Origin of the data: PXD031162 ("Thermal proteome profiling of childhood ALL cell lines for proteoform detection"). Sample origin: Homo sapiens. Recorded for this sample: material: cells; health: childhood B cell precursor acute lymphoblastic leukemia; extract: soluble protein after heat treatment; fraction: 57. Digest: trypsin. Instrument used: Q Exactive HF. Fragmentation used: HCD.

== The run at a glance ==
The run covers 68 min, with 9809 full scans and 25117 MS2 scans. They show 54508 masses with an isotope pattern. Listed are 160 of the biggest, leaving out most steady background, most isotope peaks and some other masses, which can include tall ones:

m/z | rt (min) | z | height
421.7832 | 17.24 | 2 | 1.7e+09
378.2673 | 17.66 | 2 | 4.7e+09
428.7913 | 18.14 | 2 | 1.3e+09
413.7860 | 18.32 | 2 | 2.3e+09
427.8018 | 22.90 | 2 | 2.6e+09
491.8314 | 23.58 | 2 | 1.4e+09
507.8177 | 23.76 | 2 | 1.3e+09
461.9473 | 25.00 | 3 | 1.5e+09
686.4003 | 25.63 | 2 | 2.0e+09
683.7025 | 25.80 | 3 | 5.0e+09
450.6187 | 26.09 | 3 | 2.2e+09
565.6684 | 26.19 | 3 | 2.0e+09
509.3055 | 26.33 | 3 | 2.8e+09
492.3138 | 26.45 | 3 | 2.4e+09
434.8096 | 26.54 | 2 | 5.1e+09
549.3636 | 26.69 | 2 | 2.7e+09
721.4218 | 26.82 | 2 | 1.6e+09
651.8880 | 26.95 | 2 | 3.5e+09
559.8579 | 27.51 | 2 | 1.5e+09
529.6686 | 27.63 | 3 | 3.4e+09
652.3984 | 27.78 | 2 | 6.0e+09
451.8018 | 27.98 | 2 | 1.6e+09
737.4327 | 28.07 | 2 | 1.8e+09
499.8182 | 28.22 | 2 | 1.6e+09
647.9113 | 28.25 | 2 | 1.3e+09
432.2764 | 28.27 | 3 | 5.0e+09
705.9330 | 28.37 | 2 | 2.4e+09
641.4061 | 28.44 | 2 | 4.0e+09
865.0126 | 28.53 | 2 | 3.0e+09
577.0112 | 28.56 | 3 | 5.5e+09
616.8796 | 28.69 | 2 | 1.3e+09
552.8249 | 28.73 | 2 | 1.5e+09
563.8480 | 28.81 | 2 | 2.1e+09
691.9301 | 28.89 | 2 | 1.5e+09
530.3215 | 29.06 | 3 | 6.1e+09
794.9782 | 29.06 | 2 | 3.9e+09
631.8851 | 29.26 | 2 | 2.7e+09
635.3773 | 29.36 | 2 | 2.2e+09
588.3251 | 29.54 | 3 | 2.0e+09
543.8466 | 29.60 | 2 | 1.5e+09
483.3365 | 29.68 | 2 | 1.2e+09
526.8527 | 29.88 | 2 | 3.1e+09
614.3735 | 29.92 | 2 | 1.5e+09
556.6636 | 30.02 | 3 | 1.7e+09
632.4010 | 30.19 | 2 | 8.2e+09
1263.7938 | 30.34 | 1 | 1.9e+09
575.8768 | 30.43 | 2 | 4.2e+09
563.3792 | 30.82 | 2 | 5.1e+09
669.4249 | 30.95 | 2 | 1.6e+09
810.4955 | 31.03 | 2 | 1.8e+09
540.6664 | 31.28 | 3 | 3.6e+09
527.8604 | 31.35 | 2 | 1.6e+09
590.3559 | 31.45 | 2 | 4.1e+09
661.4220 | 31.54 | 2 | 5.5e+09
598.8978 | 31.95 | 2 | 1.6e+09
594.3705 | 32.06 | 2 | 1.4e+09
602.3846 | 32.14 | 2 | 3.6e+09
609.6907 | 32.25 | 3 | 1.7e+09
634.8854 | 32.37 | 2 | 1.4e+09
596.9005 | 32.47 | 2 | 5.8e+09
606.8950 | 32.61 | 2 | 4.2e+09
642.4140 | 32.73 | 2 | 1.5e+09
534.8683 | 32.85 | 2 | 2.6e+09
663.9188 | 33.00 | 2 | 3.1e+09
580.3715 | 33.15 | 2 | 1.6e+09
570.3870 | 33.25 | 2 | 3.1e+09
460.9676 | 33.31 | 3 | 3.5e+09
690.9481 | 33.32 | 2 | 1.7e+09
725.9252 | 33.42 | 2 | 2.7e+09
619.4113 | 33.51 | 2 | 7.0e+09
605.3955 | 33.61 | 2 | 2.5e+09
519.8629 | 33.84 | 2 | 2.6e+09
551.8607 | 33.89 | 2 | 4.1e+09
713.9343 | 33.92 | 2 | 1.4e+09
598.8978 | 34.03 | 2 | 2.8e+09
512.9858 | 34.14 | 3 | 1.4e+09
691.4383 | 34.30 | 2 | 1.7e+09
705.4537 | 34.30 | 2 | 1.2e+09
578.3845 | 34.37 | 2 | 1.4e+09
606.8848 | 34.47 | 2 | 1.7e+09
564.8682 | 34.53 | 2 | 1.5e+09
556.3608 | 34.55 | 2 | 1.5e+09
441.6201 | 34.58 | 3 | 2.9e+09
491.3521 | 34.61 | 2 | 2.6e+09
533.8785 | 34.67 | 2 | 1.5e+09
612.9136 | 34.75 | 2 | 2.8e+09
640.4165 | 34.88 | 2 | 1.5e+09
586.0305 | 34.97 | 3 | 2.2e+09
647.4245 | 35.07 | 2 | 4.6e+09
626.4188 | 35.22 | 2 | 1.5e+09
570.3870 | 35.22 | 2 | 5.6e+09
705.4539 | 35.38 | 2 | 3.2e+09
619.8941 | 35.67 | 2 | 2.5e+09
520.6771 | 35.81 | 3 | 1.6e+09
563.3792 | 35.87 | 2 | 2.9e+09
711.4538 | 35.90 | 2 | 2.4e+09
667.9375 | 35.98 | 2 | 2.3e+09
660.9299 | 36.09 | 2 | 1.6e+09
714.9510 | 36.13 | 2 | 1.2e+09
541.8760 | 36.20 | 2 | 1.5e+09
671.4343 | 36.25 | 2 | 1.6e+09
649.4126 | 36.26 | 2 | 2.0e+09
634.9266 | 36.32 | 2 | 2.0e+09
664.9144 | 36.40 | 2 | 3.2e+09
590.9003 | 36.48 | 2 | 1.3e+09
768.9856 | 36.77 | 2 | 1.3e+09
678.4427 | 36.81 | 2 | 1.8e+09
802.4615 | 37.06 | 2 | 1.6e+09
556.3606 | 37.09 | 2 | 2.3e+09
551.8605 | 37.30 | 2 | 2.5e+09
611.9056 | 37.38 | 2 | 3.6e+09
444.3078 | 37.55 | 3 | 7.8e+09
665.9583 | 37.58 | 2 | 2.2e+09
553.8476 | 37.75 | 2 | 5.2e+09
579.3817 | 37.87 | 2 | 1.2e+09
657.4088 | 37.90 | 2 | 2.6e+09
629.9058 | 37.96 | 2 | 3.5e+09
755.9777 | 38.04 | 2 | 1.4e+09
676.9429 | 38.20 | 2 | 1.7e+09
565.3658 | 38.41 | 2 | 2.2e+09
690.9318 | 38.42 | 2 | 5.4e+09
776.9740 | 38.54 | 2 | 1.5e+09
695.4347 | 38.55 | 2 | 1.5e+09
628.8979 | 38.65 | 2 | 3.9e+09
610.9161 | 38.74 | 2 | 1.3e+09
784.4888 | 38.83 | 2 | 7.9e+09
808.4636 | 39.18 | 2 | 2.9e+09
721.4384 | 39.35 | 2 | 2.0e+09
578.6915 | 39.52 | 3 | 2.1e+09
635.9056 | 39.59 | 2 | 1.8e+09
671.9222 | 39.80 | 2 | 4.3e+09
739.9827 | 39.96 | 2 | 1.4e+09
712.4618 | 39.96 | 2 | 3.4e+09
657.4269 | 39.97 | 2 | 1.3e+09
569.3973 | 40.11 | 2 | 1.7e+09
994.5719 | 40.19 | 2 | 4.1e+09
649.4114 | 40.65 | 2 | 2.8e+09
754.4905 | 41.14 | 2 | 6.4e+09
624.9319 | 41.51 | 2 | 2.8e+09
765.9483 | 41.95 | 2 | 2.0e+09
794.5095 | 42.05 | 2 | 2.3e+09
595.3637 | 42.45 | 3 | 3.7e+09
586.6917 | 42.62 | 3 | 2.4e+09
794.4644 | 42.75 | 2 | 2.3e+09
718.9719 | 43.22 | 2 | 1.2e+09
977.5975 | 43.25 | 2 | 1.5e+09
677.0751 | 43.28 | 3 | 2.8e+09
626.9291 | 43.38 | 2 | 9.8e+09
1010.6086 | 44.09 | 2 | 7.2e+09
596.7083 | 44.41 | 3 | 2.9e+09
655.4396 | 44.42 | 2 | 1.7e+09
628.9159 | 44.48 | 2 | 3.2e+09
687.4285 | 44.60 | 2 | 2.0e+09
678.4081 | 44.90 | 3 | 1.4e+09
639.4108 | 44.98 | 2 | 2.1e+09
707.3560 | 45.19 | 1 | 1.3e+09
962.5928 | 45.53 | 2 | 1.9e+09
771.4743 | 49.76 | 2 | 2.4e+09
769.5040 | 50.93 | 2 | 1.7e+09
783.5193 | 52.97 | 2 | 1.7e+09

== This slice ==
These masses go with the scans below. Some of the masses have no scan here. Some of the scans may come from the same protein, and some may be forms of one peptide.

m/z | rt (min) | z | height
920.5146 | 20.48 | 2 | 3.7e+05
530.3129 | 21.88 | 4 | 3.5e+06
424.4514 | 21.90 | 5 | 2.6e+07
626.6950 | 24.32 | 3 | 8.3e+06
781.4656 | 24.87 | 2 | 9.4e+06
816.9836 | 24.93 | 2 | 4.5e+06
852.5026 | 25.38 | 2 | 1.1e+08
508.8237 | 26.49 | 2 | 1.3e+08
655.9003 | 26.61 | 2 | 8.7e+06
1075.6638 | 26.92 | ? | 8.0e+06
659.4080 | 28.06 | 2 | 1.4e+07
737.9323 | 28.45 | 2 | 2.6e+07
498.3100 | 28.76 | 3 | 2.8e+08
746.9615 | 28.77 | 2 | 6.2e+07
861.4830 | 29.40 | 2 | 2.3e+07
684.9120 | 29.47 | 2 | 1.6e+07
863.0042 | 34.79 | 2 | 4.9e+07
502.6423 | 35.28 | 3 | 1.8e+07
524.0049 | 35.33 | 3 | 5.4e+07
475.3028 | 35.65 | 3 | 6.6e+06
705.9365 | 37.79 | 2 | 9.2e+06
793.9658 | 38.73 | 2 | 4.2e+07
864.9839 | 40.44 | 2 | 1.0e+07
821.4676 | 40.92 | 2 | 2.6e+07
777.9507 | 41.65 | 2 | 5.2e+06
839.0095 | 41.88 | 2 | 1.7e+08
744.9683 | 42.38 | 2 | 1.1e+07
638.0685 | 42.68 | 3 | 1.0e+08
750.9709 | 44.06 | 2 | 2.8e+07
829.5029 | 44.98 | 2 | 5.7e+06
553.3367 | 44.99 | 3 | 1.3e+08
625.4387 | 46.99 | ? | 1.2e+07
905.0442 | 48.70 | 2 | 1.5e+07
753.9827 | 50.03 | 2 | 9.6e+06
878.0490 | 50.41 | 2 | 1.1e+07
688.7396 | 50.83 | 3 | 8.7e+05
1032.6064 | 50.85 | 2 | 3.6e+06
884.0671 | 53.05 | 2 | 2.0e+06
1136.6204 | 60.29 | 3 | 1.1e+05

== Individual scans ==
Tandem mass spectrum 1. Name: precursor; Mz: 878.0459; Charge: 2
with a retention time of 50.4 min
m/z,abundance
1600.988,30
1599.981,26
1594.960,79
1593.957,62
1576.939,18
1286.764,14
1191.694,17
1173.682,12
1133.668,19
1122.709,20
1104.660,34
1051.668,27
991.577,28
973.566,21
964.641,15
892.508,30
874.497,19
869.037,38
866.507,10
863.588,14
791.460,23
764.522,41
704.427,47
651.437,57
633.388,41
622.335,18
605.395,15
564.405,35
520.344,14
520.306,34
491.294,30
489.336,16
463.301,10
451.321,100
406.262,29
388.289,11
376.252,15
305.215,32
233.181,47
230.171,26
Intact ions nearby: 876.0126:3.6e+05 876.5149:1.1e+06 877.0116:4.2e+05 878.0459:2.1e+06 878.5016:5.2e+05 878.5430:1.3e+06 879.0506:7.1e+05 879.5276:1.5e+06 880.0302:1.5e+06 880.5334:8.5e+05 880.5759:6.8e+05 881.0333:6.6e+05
Fragment matches: 451.321: y1, 564.405: y2, 651.437: y3, 764.522: y4, 863.588: y5, 964.641: y6, 1051.668: y7, 1122.709: y8, 406.262: b1, 520.306: b2, 633.388: b3, 704.427: b4, 791.460: b5, 892.508: b6, 991.577: b7, 1104.660: b8, 1191.694: b9, 874.497: b6-H2O, 973.566: b7-H2O, 1173.682: b9-H2O, 1286.764: b10-H2O, 605.395: a3, 869.037: p-H2O²⁺, 305.215: tag ion
Matches:
* [TMTpro]-TNLASTVLSLK[TMTpro], probability 99%
Source protein: ATP-dependent RNA helicase DHX8 (DHX8, Q14562)

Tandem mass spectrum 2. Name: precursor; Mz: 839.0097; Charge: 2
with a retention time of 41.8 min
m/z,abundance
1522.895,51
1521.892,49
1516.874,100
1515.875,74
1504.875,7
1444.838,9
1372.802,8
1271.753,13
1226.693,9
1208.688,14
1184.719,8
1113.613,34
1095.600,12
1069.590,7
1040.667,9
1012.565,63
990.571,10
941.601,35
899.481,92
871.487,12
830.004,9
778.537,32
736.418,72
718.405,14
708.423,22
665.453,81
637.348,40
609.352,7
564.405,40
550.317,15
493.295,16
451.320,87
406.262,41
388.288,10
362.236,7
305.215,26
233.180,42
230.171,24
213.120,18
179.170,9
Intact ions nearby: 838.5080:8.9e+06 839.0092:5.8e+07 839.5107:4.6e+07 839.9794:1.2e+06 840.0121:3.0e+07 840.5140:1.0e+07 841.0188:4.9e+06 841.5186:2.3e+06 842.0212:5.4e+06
Fragment matches: 451.320: y1, 564.405: y2, 665.453: y3, 778.537: y4, 941.601: y5, 1040.667: y6, 1184.719: y8, 1271.753: y9, 406.262: b1, 493.295: b2, 550.317: b3, 637.348: b4, 736.418: b5, 899.481: b6, 1012.565: b7, 1113.613: b8, 1226.693: b9, 718.405: b5-H2O, 1095.600: b8-H2O, 1208.688: b9-H2O, 609.352: a4, 708.423: a5, 871.487: a6, 830.004: p-H2O²⁺, 305.215: tag ion
Matches:
* [TMTpro]-TSGSVYITLK[TMTpro], probability 99%
Source protein: Signal recognition particle 14 kDa protein (SRP14, P37108)

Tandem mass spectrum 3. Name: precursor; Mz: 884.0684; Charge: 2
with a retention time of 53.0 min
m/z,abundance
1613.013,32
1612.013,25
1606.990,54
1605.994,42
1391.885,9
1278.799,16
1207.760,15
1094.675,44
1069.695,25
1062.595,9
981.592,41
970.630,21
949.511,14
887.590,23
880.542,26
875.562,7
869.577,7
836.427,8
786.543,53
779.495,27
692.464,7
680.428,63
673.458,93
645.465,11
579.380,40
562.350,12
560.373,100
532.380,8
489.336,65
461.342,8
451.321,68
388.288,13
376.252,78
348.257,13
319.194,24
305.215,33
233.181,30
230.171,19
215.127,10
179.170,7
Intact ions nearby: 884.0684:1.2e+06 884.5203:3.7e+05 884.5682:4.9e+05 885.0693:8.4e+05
Fragment matches: 451.321: y1, 579.380: y2, 680.428: y3, 779.495: y4, 880.542: y5, 981.592: y6, 1094.675: y7, 1207.760: y8, 1278.799: y9, 1391.885: y10, 376.252: b1, 489.336: b2, 560.373: b3, 673.458: b4, 786.543: b5, 887.590: b6, 562.350: y2-NH3, 869.577: b6-H2O, 970.630: b7-H2O, 1069.695: b8-H2O, 348.257: a1, 461.342: a2, 532.380: a3, 645.465: a4, 875.562: p-NH3²⁺, 305.215: tag ion
Matches:
* [TMTpro]-ALAILTTVTQK[TMTpro], probability 99%
Source protein: Superkiller complex protein 3 (SKIC3, Q6PGP7)

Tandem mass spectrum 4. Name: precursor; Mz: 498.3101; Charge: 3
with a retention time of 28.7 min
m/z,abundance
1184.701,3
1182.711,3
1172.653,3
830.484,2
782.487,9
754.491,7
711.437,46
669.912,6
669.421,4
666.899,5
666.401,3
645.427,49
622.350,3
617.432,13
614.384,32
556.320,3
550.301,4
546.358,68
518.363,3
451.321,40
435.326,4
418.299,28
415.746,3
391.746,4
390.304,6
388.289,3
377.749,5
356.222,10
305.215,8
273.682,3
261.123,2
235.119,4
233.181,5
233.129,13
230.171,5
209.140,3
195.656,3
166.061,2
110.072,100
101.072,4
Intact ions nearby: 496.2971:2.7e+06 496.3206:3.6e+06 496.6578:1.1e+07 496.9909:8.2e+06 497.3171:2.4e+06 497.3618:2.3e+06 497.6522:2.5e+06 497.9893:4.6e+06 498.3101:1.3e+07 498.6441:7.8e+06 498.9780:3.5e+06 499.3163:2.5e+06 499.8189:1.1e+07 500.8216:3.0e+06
Fragment matches: 451.321: y1, 614.384: y2, 711.437: y3, 356.222: y3²⁺, 418.299: b1, 546.358: b2, 645.427: b3, 782.487: b4, 391.746: b4²⁺, 830.484: y4-H2O, 390.304: a1, 518.363: a2, 617.432: a3, 754.491: a4, 233.129: internal-PY-CO, 235.119: internal-HP, 261.123: internal-PY, 101.072: Imm-Q, 110.072: Imm-H, 305.215: tag ion
Matches:
* [TMTpro]-IQVHPYK[TMTpro], probability 99%
Source protein: Xaa-Pro aminopeptidase 1 (XPNPEP1, Q9NQW7)

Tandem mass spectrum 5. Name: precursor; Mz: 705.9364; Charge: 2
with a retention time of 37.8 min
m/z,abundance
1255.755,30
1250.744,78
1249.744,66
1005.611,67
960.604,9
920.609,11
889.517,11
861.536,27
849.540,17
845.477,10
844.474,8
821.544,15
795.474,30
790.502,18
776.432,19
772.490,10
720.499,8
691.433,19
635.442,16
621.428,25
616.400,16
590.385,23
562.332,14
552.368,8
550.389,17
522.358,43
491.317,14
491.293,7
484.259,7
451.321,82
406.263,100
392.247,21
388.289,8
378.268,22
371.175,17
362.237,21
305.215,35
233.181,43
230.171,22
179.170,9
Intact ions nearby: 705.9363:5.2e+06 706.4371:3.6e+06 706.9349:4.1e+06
Fragment matches: 451.321: y1, 522.358: y2, 635.442: y3, 795.474: y4, 1005.611: y6, 406.263: b1, 616.400: b3, 776.432: b4, 889.517: b5, 378.268: a1, 371.175: internal-PIC[Carbamidomethyl], 484.259: internal-PIC[Carbamidomethyl]I, 305.215: tag ion
Matches:
* [TMTpro]-TPIC[Carbamidomethyl]IAK[TMTpro], probability 98%
Source protein: Xaa-Pro aminopeptidase 1 (XPNPEP1, Q9NQW7)

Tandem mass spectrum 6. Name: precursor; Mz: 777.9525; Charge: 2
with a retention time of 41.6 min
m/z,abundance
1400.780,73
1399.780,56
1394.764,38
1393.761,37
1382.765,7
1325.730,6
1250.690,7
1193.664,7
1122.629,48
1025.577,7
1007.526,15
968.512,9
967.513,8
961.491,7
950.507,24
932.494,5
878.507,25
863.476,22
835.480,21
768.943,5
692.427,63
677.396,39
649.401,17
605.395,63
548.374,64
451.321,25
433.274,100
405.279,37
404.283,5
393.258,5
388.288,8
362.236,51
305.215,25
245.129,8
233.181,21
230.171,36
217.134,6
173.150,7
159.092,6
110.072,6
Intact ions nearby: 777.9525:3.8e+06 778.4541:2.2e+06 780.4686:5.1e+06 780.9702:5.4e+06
Fragment matches: 451.321: y1, 548.374: y2, 605.395: y3, 692.427: y4, 878.507: y5, 1025.577: y6, 1122.629: y7, 1193.664: y8, 362.236: b1, 433.274: b2, 677.396: b4, 863.476: b5, 950.507: b6, 1007.526: b7, 932.494: b6-H2O, 405.279: a2, 649.401: a4, 835.480: a5, 768.943: p-H2O²⁺, 217.134: internal-PF-CO, 245.129: internal-PF, 159.092: Imm-W, 305.215: tag ion
Matches:
* [TMTpro]-GAPFWSGPK[TMTpro], probability 99%
Source protein: Ubiquitin-like modifier-activating enzyme 1 (UBA1, P22314)

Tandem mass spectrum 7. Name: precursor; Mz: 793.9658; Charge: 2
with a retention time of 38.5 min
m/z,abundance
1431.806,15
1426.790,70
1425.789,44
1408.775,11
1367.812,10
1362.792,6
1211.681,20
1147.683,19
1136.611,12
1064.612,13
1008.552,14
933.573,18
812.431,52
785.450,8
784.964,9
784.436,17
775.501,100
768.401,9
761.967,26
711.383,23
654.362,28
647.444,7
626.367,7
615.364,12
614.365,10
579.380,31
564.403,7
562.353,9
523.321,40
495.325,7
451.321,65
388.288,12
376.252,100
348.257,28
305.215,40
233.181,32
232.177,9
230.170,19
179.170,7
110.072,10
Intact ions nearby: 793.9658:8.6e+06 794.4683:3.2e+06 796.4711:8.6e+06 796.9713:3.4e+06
Fragment matches: 451.321: y1, 579.380: y2, 775.501: y4, 933.573: y6, 1064.612: y7, 1211.681: y8, 376.252: b1, 523.321: b2, 654.362: b3, 711.383: b4, 812.431: b5, 1008.552: b7, 1136.611: b8, 562.353: y2-NH3, 348.257: a1, 495.325: a2, 626.367: a3, 784.436: a5, 784.964: p-H2O²⁺, 785.450: p-NH3²⁺, 305.215: tag ion
Matches:
* [TMTpro]-AFMGTPVQK[TMTpro], probability 99%
Source protein: Proliferation marker protein Ki-67 (MKI67, P46013)

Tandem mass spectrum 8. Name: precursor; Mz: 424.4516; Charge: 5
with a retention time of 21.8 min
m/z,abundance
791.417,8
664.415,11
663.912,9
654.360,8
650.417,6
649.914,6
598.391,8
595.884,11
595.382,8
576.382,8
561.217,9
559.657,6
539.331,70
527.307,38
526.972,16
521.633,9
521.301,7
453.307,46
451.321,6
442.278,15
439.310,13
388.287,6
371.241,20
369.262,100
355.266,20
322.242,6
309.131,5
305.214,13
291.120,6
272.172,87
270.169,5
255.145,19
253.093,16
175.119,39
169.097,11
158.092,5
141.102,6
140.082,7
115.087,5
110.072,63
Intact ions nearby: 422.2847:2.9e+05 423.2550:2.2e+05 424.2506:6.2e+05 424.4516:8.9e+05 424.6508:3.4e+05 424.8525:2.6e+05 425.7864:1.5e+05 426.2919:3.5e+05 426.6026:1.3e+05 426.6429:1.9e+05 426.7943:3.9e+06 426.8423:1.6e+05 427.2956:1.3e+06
Fragment matches: 175.119: y1, 272.172: y2, 371.241: y3, 442.278: y4, 539.331: y5, 270.169: y5²⁺, 654.360: y6, 791.417: y7, 369.262: b1²⁺, 453.307: b3²⁺, 595.382: b6²⁺, 663.912: b7²⁺, 526.972: b9³⁺, 158.092: y1-NH3, 255.145: y2-NH3, 141.102: internal-PA-CO, 169.097: internal-PA, 253.093: internal-HD, 309.131: internal-GNH, 110.072: Imm-H, 305.214: tag ion, 527.307: b9³⁺ isotope, 595.884: b6²⁺ isotope, 664.415: b7²⁺ isotope
Matches:
* [TMTpro]-K[TMTpro]PALGNHHDPAVPR via the M+1 peak, probability 99%
Source protein: Amyloid beta A4 precursor protein-binding family B member 1-interacting protein (APBB1IP, Q7Z5R6)

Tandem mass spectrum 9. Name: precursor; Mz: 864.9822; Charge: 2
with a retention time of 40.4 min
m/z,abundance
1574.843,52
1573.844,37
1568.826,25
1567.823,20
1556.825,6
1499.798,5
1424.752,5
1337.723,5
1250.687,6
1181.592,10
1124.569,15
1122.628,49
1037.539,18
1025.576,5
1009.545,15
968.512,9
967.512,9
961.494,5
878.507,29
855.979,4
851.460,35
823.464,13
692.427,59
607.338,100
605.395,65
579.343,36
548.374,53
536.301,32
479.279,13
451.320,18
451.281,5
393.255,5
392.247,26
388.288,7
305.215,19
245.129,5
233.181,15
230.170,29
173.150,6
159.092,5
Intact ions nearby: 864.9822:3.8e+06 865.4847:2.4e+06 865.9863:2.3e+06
Relative to scan 6, the neutral mass is about 174.06 Da heavier. Shared peaks include that scan's y1, y2, y3, y4, y5, y6 and y7. Moved by the same mass: scan 6's b1 to 536.301 (b3 here), b2 to 607.338 (b4 here), b4 to 851.460 (b6 here), b5 to 1037.539 (b7 here), b6 to 1124.569 (b8 here).
Fragment matches: 451.320: y1, 548.374: y2, 605.395: y3, 692.427: y4, 878.507: y5, 1025.576: y6, 1122.628: y7, 1250.687: y9, 1337.723: y10, 392.247: b1, 479.279: b2, 536.301: b3, 607.338: b4, 851.460: b6, 1037.539: b7, 1124.569: b8, 1181.592: b9, 451.281: a2, 579.343: a4, 823.464: a6, 1009.545: a7, 855.979: p-H2O²⁺, 245.129: internal-PF, 159.092: Imm-W, 305.215: tag ion
Matches:
* [TMTpro]-SSGAPFWSGPK[TMTpro], probability 99%
Source protein: Ubiquitin-like modifier-activating enzyme 1 (UBA1, P22314)

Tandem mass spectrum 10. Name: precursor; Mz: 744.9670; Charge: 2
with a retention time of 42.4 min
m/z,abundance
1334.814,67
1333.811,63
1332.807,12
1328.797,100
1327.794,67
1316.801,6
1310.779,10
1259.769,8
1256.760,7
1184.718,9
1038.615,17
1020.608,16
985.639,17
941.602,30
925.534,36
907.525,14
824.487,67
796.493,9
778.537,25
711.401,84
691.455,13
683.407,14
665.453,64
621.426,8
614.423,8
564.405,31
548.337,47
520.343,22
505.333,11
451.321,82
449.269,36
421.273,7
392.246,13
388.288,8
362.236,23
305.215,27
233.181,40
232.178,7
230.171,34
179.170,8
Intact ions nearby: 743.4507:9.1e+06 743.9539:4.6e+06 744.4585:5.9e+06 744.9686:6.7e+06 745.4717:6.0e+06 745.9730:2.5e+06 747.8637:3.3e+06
Compared with scan 2, the neutral mass is about 188.09 Da lighter. The peaks in common include that scan's y1, y2, y3, y4 and y5. Shifted by that mass: scan 2's b3 to 362.236 (b1 here), b4 to 449.269 (b2 here), b5 to 548.337 (b3 here), b6 to 711.401 (b4 here), b7 to 824.487 (b5 here).
Fragment matches: 451.321: y1, 564.405: y2, 665.453: y3, 778.537: y4, 941.602: y5, 362.236: b1, 449.269: b2, 548.337: b3, 711.401: b4, 824.487: b5, 925.534: b6, 1038.615: b7, 907.525: b6-H2O, 1020.608: b7-H2O, 421.273: a2, 520.343: a3, 683.407: a4, 796.493: a5, 305.215: tag ion
Matches:
* [TMTpro]-GSVYITLK[TMTpro], probability 99%
Source protein: Signal recognition particle 14 kDa protein (SRP14, P37108)

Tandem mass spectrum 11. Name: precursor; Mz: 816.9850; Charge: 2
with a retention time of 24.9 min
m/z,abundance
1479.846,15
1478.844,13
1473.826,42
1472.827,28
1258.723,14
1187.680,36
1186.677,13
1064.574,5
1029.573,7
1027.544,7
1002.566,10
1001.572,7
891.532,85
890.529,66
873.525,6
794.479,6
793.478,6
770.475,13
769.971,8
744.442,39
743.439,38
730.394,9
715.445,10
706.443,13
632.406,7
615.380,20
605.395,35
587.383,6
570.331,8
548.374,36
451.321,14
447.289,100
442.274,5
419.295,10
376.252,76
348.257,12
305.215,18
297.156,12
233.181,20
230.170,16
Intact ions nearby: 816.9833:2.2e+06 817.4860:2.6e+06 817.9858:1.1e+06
Fragment matches: 451.321: y1, 548.374: y2, 605.395: y3, 706.443: y4, 793.478: y5, 890.529: y6, 1186.677: y9, 376.252: b1, 447.289: b2, 615.380: b4, 743.439: b5, 587.383: y3-H2O, 348.257: a1, 419.295: a2, 715.445: a5, 297.156: internal-PAQ, 305.215: tag ion, 794.479: y5 isotope
Matches:
* [TMTpro]-AAPAQPSTGPK[TMTpro], probability 99%
Source protein: Amyloid beta A4 precursor protein-binding family B member 1-interacting protein (APBB1IP, Q7Z5R6)

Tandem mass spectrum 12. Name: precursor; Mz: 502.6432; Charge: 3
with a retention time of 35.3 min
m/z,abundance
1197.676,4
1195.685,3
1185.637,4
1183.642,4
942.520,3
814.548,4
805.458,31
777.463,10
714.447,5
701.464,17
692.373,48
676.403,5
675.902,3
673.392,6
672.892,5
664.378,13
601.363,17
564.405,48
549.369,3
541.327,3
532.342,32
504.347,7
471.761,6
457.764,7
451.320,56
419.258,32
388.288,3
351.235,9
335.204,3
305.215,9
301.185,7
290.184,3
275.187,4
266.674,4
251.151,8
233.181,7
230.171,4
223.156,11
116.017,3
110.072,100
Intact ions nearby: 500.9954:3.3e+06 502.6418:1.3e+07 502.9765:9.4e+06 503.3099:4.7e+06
Fragment matches: 451.320: y1, 564.405: y2, 701.464: y3, 351.235: y3²⁺, 814.548: y4, 419.258: b1, 532.342: b2, 692.373: b3, 805.458: b4, 942.520: b5, 471.761: b5²⁺, 504.347: a2, 664.378: a3, 777.463: a4, 223.156: internal-LH-CO, 251.151: internal-LH, 110.072: Imm-H, 305.215: tag ion
Matches:
* [TMTpro]-NLC[Carbamidomethyl]LHLK[TMTpro], probability 99%
Source protein: Superkiller complex protein 3 (SKIC3, Q6PGP7)

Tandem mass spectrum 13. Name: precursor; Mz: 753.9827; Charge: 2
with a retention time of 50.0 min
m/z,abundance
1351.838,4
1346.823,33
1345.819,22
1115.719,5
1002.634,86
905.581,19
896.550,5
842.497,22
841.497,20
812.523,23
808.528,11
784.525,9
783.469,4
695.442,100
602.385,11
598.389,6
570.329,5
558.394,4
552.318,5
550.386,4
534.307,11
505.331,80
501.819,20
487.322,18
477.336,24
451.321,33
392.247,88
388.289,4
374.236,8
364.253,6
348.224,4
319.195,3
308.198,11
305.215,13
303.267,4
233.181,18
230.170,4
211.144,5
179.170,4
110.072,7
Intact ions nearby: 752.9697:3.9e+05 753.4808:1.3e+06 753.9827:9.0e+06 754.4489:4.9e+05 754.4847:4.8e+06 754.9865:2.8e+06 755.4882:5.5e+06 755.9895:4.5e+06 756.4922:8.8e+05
Fragment matches: 451.321: y1, 598.389: y2, 695.442: y3, 808.528: y4, 905.581: y5, 1002.634: y6, 501.819: y6²⁺, 1115.719: y7, 392.247: b1, 505.331: b2, 602.385: b3, 812.523: b5, 487.322: b2-H2O, 364.253: a1, 477.336: a2, 784.525: a5, 211.144: internal-LP, 308.198: internal-LPP, 552.318: internal-PPLPF, 305.215: tag ion
Matches:
* [TMTpro]-SLPPLPFK[TMTpro], probability 99%
Source protein: Proliferation marker protein Ki-67 (MKI67, P46013)

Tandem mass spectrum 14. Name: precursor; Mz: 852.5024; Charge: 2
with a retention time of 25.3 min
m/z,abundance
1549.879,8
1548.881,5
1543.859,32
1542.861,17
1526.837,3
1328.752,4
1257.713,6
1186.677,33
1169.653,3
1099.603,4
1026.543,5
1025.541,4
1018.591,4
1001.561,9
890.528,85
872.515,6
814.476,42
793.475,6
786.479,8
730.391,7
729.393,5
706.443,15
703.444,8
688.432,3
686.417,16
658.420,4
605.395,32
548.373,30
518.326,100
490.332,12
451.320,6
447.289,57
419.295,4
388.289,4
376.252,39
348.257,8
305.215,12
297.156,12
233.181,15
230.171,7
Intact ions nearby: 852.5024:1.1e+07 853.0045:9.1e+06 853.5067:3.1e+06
Compared with scan 11, the neutral mass is about 71.03 Da heavier. Shared peaks include that scan's b2, y1, y2, y3, y4, y5, y6 and y9. Moved by the same mass: that scan's b4 to 686.417 (b5 here), b5 to 814.476 (b6 here).
Fragment matches: 451.320: y1, 548.373: y2, 605.395: y3, 706.443: y4, 793.475: y5, 890.528: y6, 1018.591: y7, 1186.677: y9, 1257.713: y10, 1328.752: y11, 376.252: b1, 447.289: b2, 518.326: b3, 686.417: b5, 814.476: b6, 1099.603: b9, 688.432: y4-H2O, 872.515: y6-H2O, 1001.561: y7-NH3, 1169.653: y9-NH3, 348.257: a1, 419.295: a2, 490.332: a3, 658.420: a5, 786.479: a6, 297.156: internal-PAQ, 305.215: tag ion
Matches:
* [TMTpro]-AAAPAQPSTGPK[TMTpro], probability 99%
Source protein: Amyloid beta A4 precursor protein-binding family B member 1-interacting protein (APBB1IP, Q7Z5R6)

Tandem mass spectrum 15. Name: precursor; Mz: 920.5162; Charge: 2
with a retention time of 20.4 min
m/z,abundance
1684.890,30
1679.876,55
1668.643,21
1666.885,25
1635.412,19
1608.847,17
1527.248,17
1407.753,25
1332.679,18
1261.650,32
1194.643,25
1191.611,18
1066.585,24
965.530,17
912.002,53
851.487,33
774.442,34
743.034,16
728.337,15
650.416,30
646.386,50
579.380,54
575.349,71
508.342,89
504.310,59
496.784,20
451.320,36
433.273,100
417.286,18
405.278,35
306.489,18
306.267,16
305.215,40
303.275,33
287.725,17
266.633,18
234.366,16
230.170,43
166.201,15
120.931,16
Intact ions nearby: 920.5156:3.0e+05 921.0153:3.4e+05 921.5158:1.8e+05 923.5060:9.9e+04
Fragment matches: 451.320: y1, 508.342: y2, 579.380: y3, 650.416: y4, 851.487: y6, 965.530: y7, 1066.585: y8, 1194.643: y9, 1407.753: y12, 433.273: b1, 504.310: b2, 575.349: b3, 646.386: b4, 774.442: b5, 1261.650: b10, 1332.679: b11, 405.278: a1, 912.002: p-NH3²⁺, 305.215: tag ion
Matches:
* [TMTpro]-QAAAQTNSNAAGK[TMTpro], probability 99%
Source protein: SERPINE1 mRNA-binding protein 1 (SERBP1, Q8NC51)

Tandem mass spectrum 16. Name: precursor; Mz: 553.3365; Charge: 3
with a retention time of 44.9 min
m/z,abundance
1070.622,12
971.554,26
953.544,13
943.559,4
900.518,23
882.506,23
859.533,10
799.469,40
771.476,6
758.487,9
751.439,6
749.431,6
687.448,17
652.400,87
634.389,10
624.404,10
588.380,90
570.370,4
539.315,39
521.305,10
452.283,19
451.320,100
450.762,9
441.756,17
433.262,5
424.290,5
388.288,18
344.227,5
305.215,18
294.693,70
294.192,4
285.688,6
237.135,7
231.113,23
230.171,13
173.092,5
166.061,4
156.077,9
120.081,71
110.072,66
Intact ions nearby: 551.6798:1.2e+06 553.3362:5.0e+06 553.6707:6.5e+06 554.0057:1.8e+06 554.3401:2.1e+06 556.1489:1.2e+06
Fragment matches: 451.320: y1, 588.380: y2, 294.693: y2²⁺, 687.448: y3, 344.227: y3²⁺, 758.487: y4, 859.533: y5, 452.283: b1, 539.315: b2, 652.400: b3, 799.469: b4, 900.518: b5, 971.554: b6, 1070.622: b7, 570.370: y2-H2O, 521.305: b2-H2O, 634.389: b3-H2O, 882.506: b5-H2O, 953.544: b6-H2O, 424.290: a1, 624.404: a3, 771.476: a4, 943.559: a6, 173.092: internal-TA, 237.135: internal-VH, 110.072: Imm-H, 120.081: Imm-F, 305.215: tag ion
Matches:
* [TMTpro]-FSLFTAVHK[TMTpro], probability 99%
Source protein: GMP reductase 2 (GMPR2, Q9P2T1)

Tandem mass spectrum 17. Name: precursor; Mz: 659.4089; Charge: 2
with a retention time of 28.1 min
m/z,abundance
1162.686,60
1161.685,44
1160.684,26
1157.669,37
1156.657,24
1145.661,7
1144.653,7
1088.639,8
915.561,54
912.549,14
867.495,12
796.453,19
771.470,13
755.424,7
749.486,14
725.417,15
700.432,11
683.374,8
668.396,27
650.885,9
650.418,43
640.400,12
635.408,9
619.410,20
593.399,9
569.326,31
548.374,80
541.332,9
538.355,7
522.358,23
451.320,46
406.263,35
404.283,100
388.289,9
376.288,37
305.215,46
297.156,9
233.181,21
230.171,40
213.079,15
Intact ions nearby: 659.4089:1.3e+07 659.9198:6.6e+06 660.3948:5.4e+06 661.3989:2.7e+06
Fragment matches: 451.320: y1, 522.358: y2, 593.399: y3, 650.418: y4, 749.486: y5, 912.549: y6, 406.263: b1, 569.326: b2, 668.396: b3, 725.417: b4, 796.453: b5, 867.495: b6, 541.332: a2, 640.400: a3, 305.215: tag ion
Matches:
* [TMTpro]-TYVGAAK[TMTpro], probability 99%
Source protein: GMP reductase 2 (GMPR2, Q9P2T1) (or a close relative)

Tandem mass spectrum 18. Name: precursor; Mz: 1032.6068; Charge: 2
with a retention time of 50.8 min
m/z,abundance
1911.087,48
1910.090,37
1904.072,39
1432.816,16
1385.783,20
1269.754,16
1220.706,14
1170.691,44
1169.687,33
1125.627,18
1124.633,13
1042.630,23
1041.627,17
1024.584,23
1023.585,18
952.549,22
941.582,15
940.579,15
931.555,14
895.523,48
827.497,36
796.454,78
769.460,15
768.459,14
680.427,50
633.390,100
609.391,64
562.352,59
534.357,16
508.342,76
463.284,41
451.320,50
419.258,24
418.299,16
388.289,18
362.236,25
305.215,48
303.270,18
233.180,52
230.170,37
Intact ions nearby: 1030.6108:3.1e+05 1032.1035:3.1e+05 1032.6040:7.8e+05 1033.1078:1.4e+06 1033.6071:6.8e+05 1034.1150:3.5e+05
Fragment matches: 451.320: y1, 508.342: y2, 609.391: y3, 680.427: y4, 827.497: y5, 940.579: y6, 1041.627: y7, 1169.687: y9, 362.236: b1, 463.284: b2, 562.352: b3, 633.390: b4, 796.454: b5, 895.523: b6, 952.549: b7, 1023.585: b8, 1124.633: b9, 534.357: a3, 768.459: a5, 305.215: tag ion, 941.582: y6 isotope, 1125.627: b9 isotope, 1170.691: y9 isotope
Matches:
* [TMTpro]-GTVAYVGATLFATGK[TMTpro], probability 99%
Source protein: Dynactin subunit 1 (DCTN1, Q14203)

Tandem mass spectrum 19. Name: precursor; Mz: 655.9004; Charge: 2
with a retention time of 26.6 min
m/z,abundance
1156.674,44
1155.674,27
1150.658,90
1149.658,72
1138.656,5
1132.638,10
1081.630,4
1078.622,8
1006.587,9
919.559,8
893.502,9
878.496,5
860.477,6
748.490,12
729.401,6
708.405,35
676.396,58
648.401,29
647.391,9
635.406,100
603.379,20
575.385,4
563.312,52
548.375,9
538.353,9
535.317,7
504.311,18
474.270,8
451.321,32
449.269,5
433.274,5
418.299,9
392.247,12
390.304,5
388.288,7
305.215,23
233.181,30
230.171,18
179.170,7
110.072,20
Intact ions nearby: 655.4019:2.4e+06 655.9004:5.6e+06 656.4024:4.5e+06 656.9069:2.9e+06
Fragment matches: 451.321: y1, 538.353: y2, 635.406: y3, 748.490: y4, 919.559: y6, 392.247: b1, 449.269: b2, 563.312: b3, 676.396: b4, 860.477: b6, 535.317: a3, 648.401: a4, 647.391: p-NH3²⁺, 305.215: tag ion
Matches:
* [TMTpro]-SGNLPSK[TMTpro], probability 99%
Source protein: Proliferation marker protein Ki-67 (MKI67, P46013)

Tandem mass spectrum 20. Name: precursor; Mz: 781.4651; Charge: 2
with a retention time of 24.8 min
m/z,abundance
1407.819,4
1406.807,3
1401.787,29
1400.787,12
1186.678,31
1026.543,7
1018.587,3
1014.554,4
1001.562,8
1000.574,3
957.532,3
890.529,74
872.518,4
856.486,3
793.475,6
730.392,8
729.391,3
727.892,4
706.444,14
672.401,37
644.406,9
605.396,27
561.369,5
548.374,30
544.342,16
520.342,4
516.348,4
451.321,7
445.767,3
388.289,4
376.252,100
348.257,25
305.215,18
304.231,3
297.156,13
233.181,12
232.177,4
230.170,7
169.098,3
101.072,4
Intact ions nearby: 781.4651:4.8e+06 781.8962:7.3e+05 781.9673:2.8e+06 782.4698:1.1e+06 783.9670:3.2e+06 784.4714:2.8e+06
Relative to scan 11, this peptide measures about 71.04 Da lighter. Shared peaks include scan 11's b1, y1, y2, y3, y4, y5, y6 and y9. Shifted by that mass: scan 11's b4 to 544.342 (b3 here), b5 to 672.401 (b4 here).
Fragment matches: 451.321: y1, 548.374: y2, 605.396: y3, 706.444: y4, 793.475: y5, 890.529: y6, 445.767: y6²⁺, 1018.587: y7, 1186.678: y9, 376.252: b1, 544.342: b3, 672.401: b4, 856.486: b6, 957.532: b7, 1014.554: b8, 872.518: y6-H2O, 1000.574: y7-H2O, 1001.562: y7-NH3, 348.257: a1, 516.348: a3, 644.406: a4, 169.098: internal-PA, 297.156: internal-PAQ, 101.072: Imm-Q, 305.215: tag ion
Matches:
* [TMTpro]-APAQPSTGPK[TMTpro], probability 99%
Source protein: Amyloid beta A4 precursor protein-binding family B member 1-interacting protein (APBB1IP, Q7Z5R6)

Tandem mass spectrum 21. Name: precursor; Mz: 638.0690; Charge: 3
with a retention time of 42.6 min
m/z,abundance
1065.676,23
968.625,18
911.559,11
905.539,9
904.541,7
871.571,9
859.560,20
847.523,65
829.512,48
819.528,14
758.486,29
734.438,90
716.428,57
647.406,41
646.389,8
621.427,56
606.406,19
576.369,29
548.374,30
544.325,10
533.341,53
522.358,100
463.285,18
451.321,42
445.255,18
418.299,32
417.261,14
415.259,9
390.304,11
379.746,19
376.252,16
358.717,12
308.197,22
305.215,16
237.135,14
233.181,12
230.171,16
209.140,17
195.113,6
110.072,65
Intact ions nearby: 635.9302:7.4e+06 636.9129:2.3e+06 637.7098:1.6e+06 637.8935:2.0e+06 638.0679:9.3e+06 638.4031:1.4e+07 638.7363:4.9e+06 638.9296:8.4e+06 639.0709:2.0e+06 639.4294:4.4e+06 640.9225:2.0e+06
Fragment matches: 451.321: y1, 522.358: y2, 621.427: y3, 758.486: y4, 379.746: y4²⁺, 871.571: y5, 968.625: y6, 1065.676: y7, 533.341: y7²⁺, 376.252: b1, 463.285: b2, 576.369: b3, 647.406: b4, 734.438: b5, 847.523: b6, 646.389: b10²⁺, 716.428: b5-H2O, 829.512: b6-H2O, 548.374: a3, 819.528: a6, 195.113: internal-PP, 209.140: internal-HV-CO, 237.135: internal-HV, 308.197: internal-LPP, 445.255: internal-PPLH, 544.325: internal-PPLHV, 110.072: Imm-H, 305.215: tag ion
Matches:
* [TMTpro]-ASLASLPPLHVAK[TMTpro], probability 99%
Source protein: Dynactin subunit 1 (DCTN1, Q14203)

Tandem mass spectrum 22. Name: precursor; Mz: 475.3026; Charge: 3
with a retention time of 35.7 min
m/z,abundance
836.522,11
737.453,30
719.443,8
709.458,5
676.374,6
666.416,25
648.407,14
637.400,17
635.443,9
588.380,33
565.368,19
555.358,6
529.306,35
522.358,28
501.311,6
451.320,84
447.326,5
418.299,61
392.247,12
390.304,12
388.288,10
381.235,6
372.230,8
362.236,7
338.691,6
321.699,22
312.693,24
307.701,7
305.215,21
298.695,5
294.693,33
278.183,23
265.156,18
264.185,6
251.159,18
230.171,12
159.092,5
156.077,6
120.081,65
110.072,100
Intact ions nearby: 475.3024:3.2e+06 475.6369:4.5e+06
Relative to scan 16, the neutral mass is about 234.10 Da lighter. Shared peaks include scan 16's y1, y2 and y2²⁺. Moved by the same mass: that scan's b3 to 418.299 (b1 here), b4 to 565.368 (b2 here), b5 to 666.416 (b3 here), b6 to 737.453 (b4 here), b7 to 836.522 (b5 here).
Fragment matches: 451.320: y1, 588.380: y2, 294.693: y2²⁺, 418.299: b1, 565.368: b2, 666.416: b3, 737.453: b4, 836.522: b5, 648.407: b3-H2O, 719.443: b4-H2O, 390.304: a1, 709.458: a4, 110.072: Imm-H, 120.081: Imm-F, 305.215: tag ion
Matches:
* [TMTpro]-LFTAVHK[TMTpro], probability 99%
Source protein: GMP reductase 2 (GMPR2, Q9P2T1)

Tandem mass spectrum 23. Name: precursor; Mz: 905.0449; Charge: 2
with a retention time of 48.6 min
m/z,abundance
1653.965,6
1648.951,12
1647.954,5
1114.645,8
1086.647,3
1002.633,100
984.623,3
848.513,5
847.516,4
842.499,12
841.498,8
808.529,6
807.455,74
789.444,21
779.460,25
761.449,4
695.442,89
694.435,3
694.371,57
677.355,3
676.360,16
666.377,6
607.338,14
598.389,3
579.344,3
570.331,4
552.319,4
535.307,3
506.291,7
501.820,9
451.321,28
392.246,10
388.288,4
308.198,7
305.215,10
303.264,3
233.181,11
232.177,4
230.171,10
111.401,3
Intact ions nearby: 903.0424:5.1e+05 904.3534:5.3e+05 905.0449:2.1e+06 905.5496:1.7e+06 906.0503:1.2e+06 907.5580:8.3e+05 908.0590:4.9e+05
Against scan 13, this peptide measures about 302.12 Da heavier. The peaks in common include that scan's b1, y1, y2, y3, y4, y6 and y6²⁺. Moved by the same mass: that scan's b2 to 807.455 (b5 here), b5 to 1114.645 (b8 here).
Fragment matches: 451.321: y1, 598.389: y2, 695.442: y3, 808.529: y4, 1002.633: y6, 501.820: y6²⁺, 392.246: b1, 506.291: b2, 607.338: b3, 694.371: b4, 807.455: b5, 1114.645: b8, 676.360: b4-H2O, 789.444: b5-H2O, 579.344: a3, 666.377: a4, 779.460: a5, 1086.647: a8, 308.198: internal-LPP, 552.319: internal-PPLPF, 305.215: tag ion
Matches:
* [TMTpro]-SNTSLPPLPFK[TMTpro], probability 99%
Source protein: Proliferation marker protein Ki-67 (MKI67, P46013)

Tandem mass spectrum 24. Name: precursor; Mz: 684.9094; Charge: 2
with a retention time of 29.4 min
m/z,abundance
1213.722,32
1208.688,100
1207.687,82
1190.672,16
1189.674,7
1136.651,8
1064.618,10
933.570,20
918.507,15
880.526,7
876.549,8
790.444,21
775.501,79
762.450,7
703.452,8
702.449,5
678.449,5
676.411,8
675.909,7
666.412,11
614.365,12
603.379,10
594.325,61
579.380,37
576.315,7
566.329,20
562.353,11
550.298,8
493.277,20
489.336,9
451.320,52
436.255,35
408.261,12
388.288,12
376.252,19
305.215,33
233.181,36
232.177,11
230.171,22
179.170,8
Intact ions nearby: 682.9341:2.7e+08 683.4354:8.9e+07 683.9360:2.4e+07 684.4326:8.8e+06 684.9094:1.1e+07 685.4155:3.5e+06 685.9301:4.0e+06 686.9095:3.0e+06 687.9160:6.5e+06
Against scan 7, this peptide measures about 218.11 Da lighter. Shared peaks include scan 7's y1, y2, y4 and y6. Moved by the same mass: scan 7's b3 to 436.255 (b1 here), b4 to 493.277 (b2 here), b5 to 594.325 (b3 here), b7 to 790.444 (b5 here), b8 to 918.507 (b6 here).
Fragment matches: 451.320: y1, 579.380: y2, 678.449: y3, 775.501: y4, 876.549: y5, 933.570: y6, 436.255: b1, 493.277: b2, 594.325: b3, 790.444: b5, 918.507: b6, 562.353: y2-NH3, 576.315: b3-H2O, 408.261: a1, 566.329: a3, 762.450: a5, 675.909: p-H2O²⁺, 305.215: tag ion, 676.411: p-H2O²⁺ isotope
Matches:
* [TMTpro]-MGTPVQK[TMTpro], probability 90%
Source protein: Proliferation marker protein Ki-67 (MKI67, P46013)

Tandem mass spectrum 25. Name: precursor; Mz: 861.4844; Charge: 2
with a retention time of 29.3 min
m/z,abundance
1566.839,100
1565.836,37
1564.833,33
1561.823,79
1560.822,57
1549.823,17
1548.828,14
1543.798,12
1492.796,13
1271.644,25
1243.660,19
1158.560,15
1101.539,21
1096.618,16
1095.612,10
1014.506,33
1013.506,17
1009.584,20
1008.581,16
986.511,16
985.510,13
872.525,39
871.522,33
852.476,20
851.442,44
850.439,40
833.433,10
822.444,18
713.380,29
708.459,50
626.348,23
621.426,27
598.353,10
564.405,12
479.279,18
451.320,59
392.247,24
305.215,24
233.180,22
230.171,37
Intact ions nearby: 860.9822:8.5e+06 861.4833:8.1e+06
Fragment matches: 451.320: y1, 564.405: y2, 621.426: y3, 708.459: y4, 871.522: y5, 1008.581: y6, 1095.612: y7, 392.247: b1, 479.279: b2, 626.348: b3, 713.380: b4, 850.439: b5, 1013.506: b6, 598.353: a3, 822.444: a5, 985.510: a6, 305.215: tag ion, 851.442: b5 isotope, 872.525: y5 isotope, 986.511: a6 isotope, 1009.584: y6 isotope, 1014.506: b6 isotope, 1096.618: y7 isotope
Matches:
* [TMTpro]-SSFSHYSGLK[TMTpro] via the M+1 peak, probability 99%
Source protein: SERPINE1 mRNA-binding protein 1 (SERBP1, Q8NC51)

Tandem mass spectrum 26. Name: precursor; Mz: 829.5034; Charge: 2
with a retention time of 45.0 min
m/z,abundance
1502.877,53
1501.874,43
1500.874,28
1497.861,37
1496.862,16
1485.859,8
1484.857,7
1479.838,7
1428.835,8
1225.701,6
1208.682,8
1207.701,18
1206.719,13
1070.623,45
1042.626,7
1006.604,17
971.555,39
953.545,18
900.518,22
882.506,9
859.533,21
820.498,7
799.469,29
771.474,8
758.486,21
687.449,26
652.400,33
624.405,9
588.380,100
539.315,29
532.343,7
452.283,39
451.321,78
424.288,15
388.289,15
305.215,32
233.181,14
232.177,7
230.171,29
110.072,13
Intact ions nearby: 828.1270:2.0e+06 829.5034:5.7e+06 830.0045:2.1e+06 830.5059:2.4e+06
The same neutral mass as scan 16, in a different charge state and at about the same time. The peaks in common include that scan's b5, b6, b7, y1, y2, y3, y4 and y5.
Fragment matches: 451.321: y1, 588.380: y2, 687.449: y3, 758.486: y4, 859.533: y5, 1006.604: y6, 1206.719: y8, 452.283: b1, 539.315: b2, 652.400: b3, 799.469: b4, 900.518: b5, 971.555: b6, 1070.623: b7, 882.506: b5-H2O, 953.545: b6-H2O, 424.288: a1, 624.405: a3, 771.474: a4, 1042.626: a7, 820.498: p-H2O²⁺, 110.072: Imm-H, 305.215: tag ion
Matches:
* [TMTpro]-FSLFTAVHK[TMTpro], probability 99%
Source protein: GMP reductase 2 (GMPR2, Q9P2T1)

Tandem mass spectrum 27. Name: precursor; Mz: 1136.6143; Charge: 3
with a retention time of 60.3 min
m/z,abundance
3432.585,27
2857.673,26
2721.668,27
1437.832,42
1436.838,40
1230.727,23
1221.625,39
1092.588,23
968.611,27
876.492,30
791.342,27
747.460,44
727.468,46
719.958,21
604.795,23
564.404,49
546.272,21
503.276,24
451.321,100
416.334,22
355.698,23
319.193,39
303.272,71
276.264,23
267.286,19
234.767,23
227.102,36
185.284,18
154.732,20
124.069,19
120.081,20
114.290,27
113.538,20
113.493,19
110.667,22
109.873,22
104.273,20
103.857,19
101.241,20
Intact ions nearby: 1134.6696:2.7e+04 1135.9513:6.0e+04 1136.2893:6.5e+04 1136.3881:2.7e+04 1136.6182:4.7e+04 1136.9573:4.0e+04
Fragment matches: 451.321: y1, 564.404: y2, 727.468: y3, 968.611: y6, 1436.838: y10, 747.460: b4, 876.492: b5, 1092.588: b7, 503.276: b2-H2O, 1221.625: b8-H2O, 120.081: Imm-F, 1437.832: y10 isotope
Matches:
* [TMTpro]-ESLLEESFC[Carbamidomethyl]GTSIIVPELEGALYLK[TMTpro] via the M+2 peak, probability 90%
Source protein: Amyloid beta A4 precursor protein-binding family B member 1-interacting protein (APBB1IP, Q7Z5R6)

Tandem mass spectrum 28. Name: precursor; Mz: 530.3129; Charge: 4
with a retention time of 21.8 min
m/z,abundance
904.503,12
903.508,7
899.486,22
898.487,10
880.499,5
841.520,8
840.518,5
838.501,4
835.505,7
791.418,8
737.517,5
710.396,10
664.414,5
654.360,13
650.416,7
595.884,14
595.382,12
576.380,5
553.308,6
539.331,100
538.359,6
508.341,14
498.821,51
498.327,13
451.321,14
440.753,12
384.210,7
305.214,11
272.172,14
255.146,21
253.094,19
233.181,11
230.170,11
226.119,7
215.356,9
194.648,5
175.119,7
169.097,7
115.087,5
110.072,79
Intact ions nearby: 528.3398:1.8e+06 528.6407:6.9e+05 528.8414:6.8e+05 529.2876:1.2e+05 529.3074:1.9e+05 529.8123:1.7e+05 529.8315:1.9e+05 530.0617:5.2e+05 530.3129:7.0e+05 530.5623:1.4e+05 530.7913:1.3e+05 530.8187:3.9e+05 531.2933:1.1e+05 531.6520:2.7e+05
Fragment matches: 175.119: y1, 272.172: y2, 539.331: y5, 654.360: y6, 791.418: y7, 737.517: b1, 538.359: b5²⁺, 595.382: b6²⁺, 255.146: y2-NH3, 169.097: internal-PA, 253.094: internal-HD, 110.072: Imm-H, 305.214: tag ion, 595.884: b6²⁺ isotope
Matches:
* [TMTpro]-K[TMTpro]PALGNHHDPAVPR via the M+1 peak, probability 99%
Source protein: Amyloid beta A4 precursor protein-binding family B member 1-interacting protein (APBB1IP, Q7Z5R6)

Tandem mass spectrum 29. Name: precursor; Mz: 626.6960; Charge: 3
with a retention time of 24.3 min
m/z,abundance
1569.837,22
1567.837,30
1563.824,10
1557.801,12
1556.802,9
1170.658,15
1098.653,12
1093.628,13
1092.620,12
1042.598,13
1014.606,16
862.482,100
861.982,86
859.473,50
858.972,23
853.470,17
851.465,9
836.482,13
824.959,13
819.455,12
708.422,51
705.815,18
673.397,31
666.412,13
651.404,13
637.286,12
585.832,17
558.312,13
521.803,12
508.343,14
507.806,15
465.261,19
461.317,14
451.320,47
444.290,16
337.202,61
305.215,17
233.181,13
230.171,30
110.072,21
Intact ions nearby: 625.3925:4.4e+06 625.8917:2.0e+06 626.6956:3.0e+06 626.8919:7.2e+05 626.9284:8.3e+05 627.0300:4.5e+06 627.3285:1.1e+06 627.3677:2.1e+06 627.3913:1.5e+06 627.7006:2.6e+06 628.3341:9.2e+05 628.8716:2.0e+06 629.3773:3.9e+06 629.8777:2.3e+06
Fragment matches: 451.320: y1, 508.343: y2, 651.404: y3, 708.422: y4, 836.482: y5, 461.317: b1, 673.397: b3, 337.202: b3²⁺, 465.261: b5²⁺, 1042.598: b6, 521.803: b6²⁺, 1170.658: b7, 585.832: b7²⁺, 819.455: y5-NH3, 1014.606: a6, 305.215: tag ion
Matches:
* [TMTpro]-RPDQQLQGE[Methyl]GK[TMTpro], probability 90%
Source protein: SERPINE1 mRNA-binding protein 1 (SERBP1, Q8NC51)

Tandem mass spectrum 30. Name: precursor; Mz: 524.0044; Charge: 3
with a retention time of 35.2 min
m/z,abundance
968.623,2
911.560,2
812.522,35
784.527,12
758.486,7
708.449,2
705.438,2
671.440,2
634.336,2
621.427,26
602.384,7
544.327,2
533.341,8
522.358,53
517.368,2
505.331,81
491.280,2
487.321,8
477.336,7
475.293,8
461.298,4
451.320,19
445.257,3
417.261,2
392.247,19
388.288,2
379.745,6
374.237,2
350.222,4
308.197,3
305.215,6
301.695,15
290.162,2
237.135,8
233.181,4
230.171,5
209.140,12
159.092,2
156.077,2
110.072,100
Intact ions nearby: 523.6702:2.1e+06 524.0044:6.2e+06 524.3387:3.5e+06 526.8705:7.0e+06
Against scan 21, the neutral mass is about 342.19 Da lighter. Shared peaks include scan 21's y1, y2, y3, y4, y4²⁺, y6 and y7²⁺. Moved by the same mass, divided by the ion's charge: scan 21's b5 to 392.247 (b1 here), b6 to 505.331 (b2 here), b10²⁺ to 475.293 (b6²⁺ here).
Fragment matches: 451.320: y1, 522.358: y2, 621.427: y3, 758.486: y4, 379.745: y4²⁺, 968.623: y6, 533.341: y7²⁺, 392.247: b1, 505.331: b2, 602.384: b3, 812.522: b5, 475.293: b6²⁺, 487.321: b2-H2O, 477.336: a2, 784.527: a5, 209.140: internal-HV-CO, 237.135: internal-HV, 308.197: internal-LPP, 350.222: internal-LHV, 445.257: internal-PPLH, 544.327: internal-PPLHV, 110.072: Imm-H, 305.215: tag ion
Matches:
* [TMTpro]-SLPPLHVAK[TMTpro], probability 99%
Source protein: Dynactin subunit 1 (DCTN1, Q14203)

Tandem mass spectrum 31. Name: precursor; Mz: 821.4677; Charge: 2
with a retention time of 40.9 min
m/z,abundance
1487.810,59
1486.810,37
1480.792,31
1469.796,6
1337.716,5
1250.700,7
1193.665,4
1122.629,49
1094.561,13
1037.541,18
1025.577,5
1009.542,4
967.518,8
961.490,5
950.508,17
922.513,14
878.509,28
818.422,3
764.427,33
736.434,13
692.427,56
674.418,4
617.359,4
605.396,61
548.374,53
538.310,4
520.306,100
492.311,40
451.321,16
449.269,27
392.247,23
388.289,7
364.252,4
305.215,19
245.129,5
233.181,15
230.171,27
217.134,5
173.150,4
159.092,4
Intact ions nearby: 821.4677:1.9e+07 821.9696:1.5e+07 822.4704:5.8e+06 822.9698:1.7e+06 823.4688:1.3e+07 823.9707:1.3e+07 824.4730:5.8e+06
Compared with scan 9, the neutral mass is about 87.03 Da lighter. The peaks in common include scan 9's b1, y1, y2, y3, y4, y5, y6 and y7. Moved by the same mass: scan 9's b3 to 449.269 (b2 here), b4 to 520.306 (b3 here), b6 to 764.427 (b5 here), b7 to 950.508 (b6 here), b8 to 1037.541 (b7 here).
Fragment matches: 451.321: y1, 548.374: y2, 605.396: y3, 692.427: y4, 878.509: y5, 1025.577: y6, 1122.629: y7, 1193.665: y8, 392.247: b1, 449.269: b2, 520.306: b3, 617.359: b4, 764.427: b5, 950.508: b6, 1037.541: b7, 1094.561: b8, 674.418: y4-H2O, 364.252: a1, 492.311: a3, 736.434: a5, 922.513: a6, 1009.542: a7, 217.134: internal-PF-CO, 245.129: internal-PF, 159.092: Imm-W, 305.215: tag ion
Matches:
* [TMTpro]-SGAPFWSGPK[TMTpro], probability 99%
Source protein: Ubiquitin-like modifier-activating enzyme 1 (UBA1, P22314)

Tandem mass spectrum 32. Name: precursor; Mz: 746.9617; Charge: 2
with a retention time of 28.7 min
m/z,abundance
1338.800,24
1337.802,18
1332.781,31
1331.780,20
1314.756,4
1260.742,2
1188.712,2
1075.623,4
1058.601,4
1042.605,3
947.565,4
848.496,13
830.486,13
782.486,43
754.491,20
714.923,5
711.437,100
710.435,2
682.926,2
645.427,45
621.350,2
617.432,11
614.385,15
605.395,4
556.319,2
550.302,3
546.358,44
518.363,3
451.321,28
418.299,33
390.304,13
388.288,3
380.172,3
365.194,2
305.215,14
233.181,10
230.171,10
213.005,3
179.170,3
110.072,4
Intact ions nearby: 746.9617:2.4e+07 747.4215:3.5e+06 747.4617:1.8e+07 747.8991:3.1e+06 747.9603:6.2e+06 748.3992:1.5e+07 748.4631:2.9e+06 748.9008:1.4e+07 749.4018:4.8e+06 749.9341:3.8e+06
Same neutral mass as scan 4, at another charge and at about the same time. The peaks in common include that scan's b1, b2, b3, b4, y1, y2 and y3.
Fragment matches: 451.321: y1, 614.385: y2, 711.437: y3, 848.496: y4, 947.565: y5, 1075.623: y6, 418.299: b1, 546.358: b2, 645.427: b3, 782.486: b4, 1042.605: b6, 830.486: y4-H2O, 1058.601: y6-NH3, 390.304: a1, 518.363: a2, 617.432: a3, 754.491: a4, 365.194: internal-QVH, 110.072: Imm-H, 305.215: tag ion
Matches:
* [TMTpro]-IQVHPYK[TMTpro], probability 99%
Source protein: Xaa-Pro aminopeptidase 1 (XPNPEP1, Q9NQW7)

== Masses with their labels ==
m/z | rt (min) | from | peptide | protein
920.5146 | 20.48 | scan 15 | [TMTpro]-QAAAQTNSNAAGK[TMTpro] | SERBP1
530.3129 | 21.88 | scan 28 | [TMTpro]-K[TMTpro]PALGNHHDPAVPR via the M+1 peak | APBB1IP
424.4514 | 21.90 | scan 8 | [TMTpro]-K[TMTpro]PALGNHHDPAVPR via the M+1 peak | APBB1IP
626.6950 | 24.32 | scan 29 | [TMTpro]-RPDQQLQGE[Methyl]GK[TMTpro] | SERBP1
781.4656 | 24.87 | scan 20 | [TMTpro]-APAQPSTGPK[TMTpro] | APBB1IP
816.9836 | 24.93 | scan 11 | [TMTpro]-AAPAQPSTGPK[TMTpro] | APBB1IP
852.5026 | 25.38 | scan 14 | [TMTpro]-AAAPAQPSTGPK[TMTpro] | APBB1IP
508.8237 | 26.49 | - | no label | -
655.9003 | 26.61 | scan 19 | [TMTpro]-SGNLPSK[TMTpro] | MKI67
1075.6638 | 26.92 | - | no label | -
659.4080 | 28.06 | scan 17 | [TMTpro]-TYVGAAK[TMTpro] | GMPR2 (or a close relative)
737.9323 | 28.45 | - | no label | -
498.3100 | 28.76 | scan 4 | [TMTpro]-IQVHPYK[TMTpro] | XPNPEP1
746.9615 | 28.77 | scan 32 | [TMTpro]-IQVHPYK[TMTpro] | XPNPEP1
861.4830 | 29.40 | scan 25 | [TMTpro]-SSFSHYSGLK[TMTpro] via the M+1 peak | SERBP1
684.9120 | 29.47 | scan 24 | [TMTpro]-MGTPVQK[TMTpro] | MKI67
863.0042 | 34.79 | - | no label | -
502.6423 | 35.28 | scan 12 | [TMTpro]-NLC[Carbamidomethyl]LHLK[TMTpro] | SKIC3
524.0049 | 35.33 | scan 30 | [TMTpro]-SLPPLHVAK[TMTpro] | DCTN1
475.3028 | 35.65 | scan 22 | [TMTpro]-LFTAVHK[TMTpro] | GMPR2
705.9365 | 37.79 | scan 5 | [TMTpro]-TPIC[Carbamidomethyl]IAK[TMTpro] | XPNPEP1
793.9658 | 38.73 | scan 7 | [TMTpro]-AFMGTPVQK[TMTpro] | MKI67
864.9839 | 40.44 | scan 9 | [TMTpro]-SSGAPFWSGPK[TMTpro] | UBA1
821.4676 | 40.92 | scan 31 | [TMTpro]-SGAPFWSGPK[TMTpro] | UBA1
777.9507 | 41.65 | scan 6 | [TMTpro]-GAPFWSGPK[TMTpro] | UBA1
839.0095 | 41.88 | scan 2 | [TMTpro]-TSGSVYITLK[TMTpro] | SRP14
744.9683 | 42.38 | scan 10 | [TMTpro]-GSVYITLK[TMTpro] | SRP14
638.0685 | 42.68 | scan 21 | [TMTpro]-ASLASLPPLHVAK[TMTpro] | DCTN1
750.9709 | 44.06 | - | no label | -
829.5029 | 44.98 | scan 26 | [TMTpro]-FSLFTAVHK[TMTpro] | GMPR2
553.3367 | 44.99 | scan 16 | [TMTpro]-FSLFTAVHK[TMTpro] | GMPR2
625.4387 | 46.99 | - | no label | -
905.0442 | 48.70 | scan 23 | [TMTpro]-SNTSLPPLPFK[TMTpro] | MKI67
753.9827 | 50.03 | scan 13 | [TMTpro]-SLPPLPFK[TMTpro] | MKI67
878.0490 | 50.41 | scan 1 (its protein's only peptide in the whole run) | [TMTpro]-TNLASTVLSLK[TMTpro] | DHX8 (rests on one peptide)
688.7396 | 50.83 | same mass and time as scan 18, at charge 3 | [TMTpro]-GTVAYVGATLFATGK[TMTpro] | DCTN1
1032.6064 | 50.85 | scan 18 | [TMTpro]-GTVAYVGATLFATGK[TMTpro] | DCTN1
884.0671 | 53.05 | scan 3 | [TMTpro]-ALAILTTVTQK[TMTpro] | SKIC3
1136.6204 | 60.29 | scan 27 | [TMTpro]-ESLLEESFC[Carbamidomethyl]GTSIIVPELEGALYLK[TMTpro] via the M+2 peak | APBB1IP

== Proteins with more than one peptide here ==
- Scans 2 and 10: 2 peptides of Signal recognition particle 14 kDa protein (SRP14, P37108). These scans cover residues 22-31 of its 136 residues.
- Scans 3 and 12: 2 peptides of Superkiller complex protein 3 (SKIC3, Q6PGP7). These scans cover residues 350-356 and 547-557 of its 1564 residues.
- Scans 4, 5 and 32: 2 peptides of Xaa-Pro aminopeptidase 1 (XPNPEP1, Q9NQW7). These scans cover residues 263-269 and 313-319 of its 623 residues.
- Scans 6, 9 and 31: 3 peptides of Ubiquitin-like modifier-activating enzyme 1 (UBA1, P22314). These scans cover residues 736-746 of its 1058 residues.
- Scans 7, 13, 19, 23 and 24: 5 peptides of Proliferation marker protein Ki-67 (MKI67, P46013). These scans cover residues 621-627, 1189-1197 and 2987-2997 of its 3256 residues.
- Scans 8, 11, 14, 20, 27 and 28: 5 peptides of Amyloid beta A4 precursor protein-binding family B member 1-interacting protein (APBB1IP, Q7Z5R6). These scans cover residues 296-320, 448-459 and 494-507 of its 666 residues.
- Scans 15, 25 and 29: 3 peptides of SERPINE1 mRNA-binding protein 1 (SERBP1, Q8NC51). These scans cover residues 56-68, 112-122 and 202-211 of its 408 residues.
- Scans 16, 17, 22 and 26: 3 peptides of GMP reductase 2 (GMPR2, Q9P2T1). These scans cover residues 70-78 and 317-323 of its 348 residues. 1 of the peptides could also come from a close relative.
- Scans 18, 21 and 30: 3 peptides of Dynactin subunit 1 (DCTN1, Q14203). These scans cover residues 42-56 and 1121-1133 of its 1278 residues.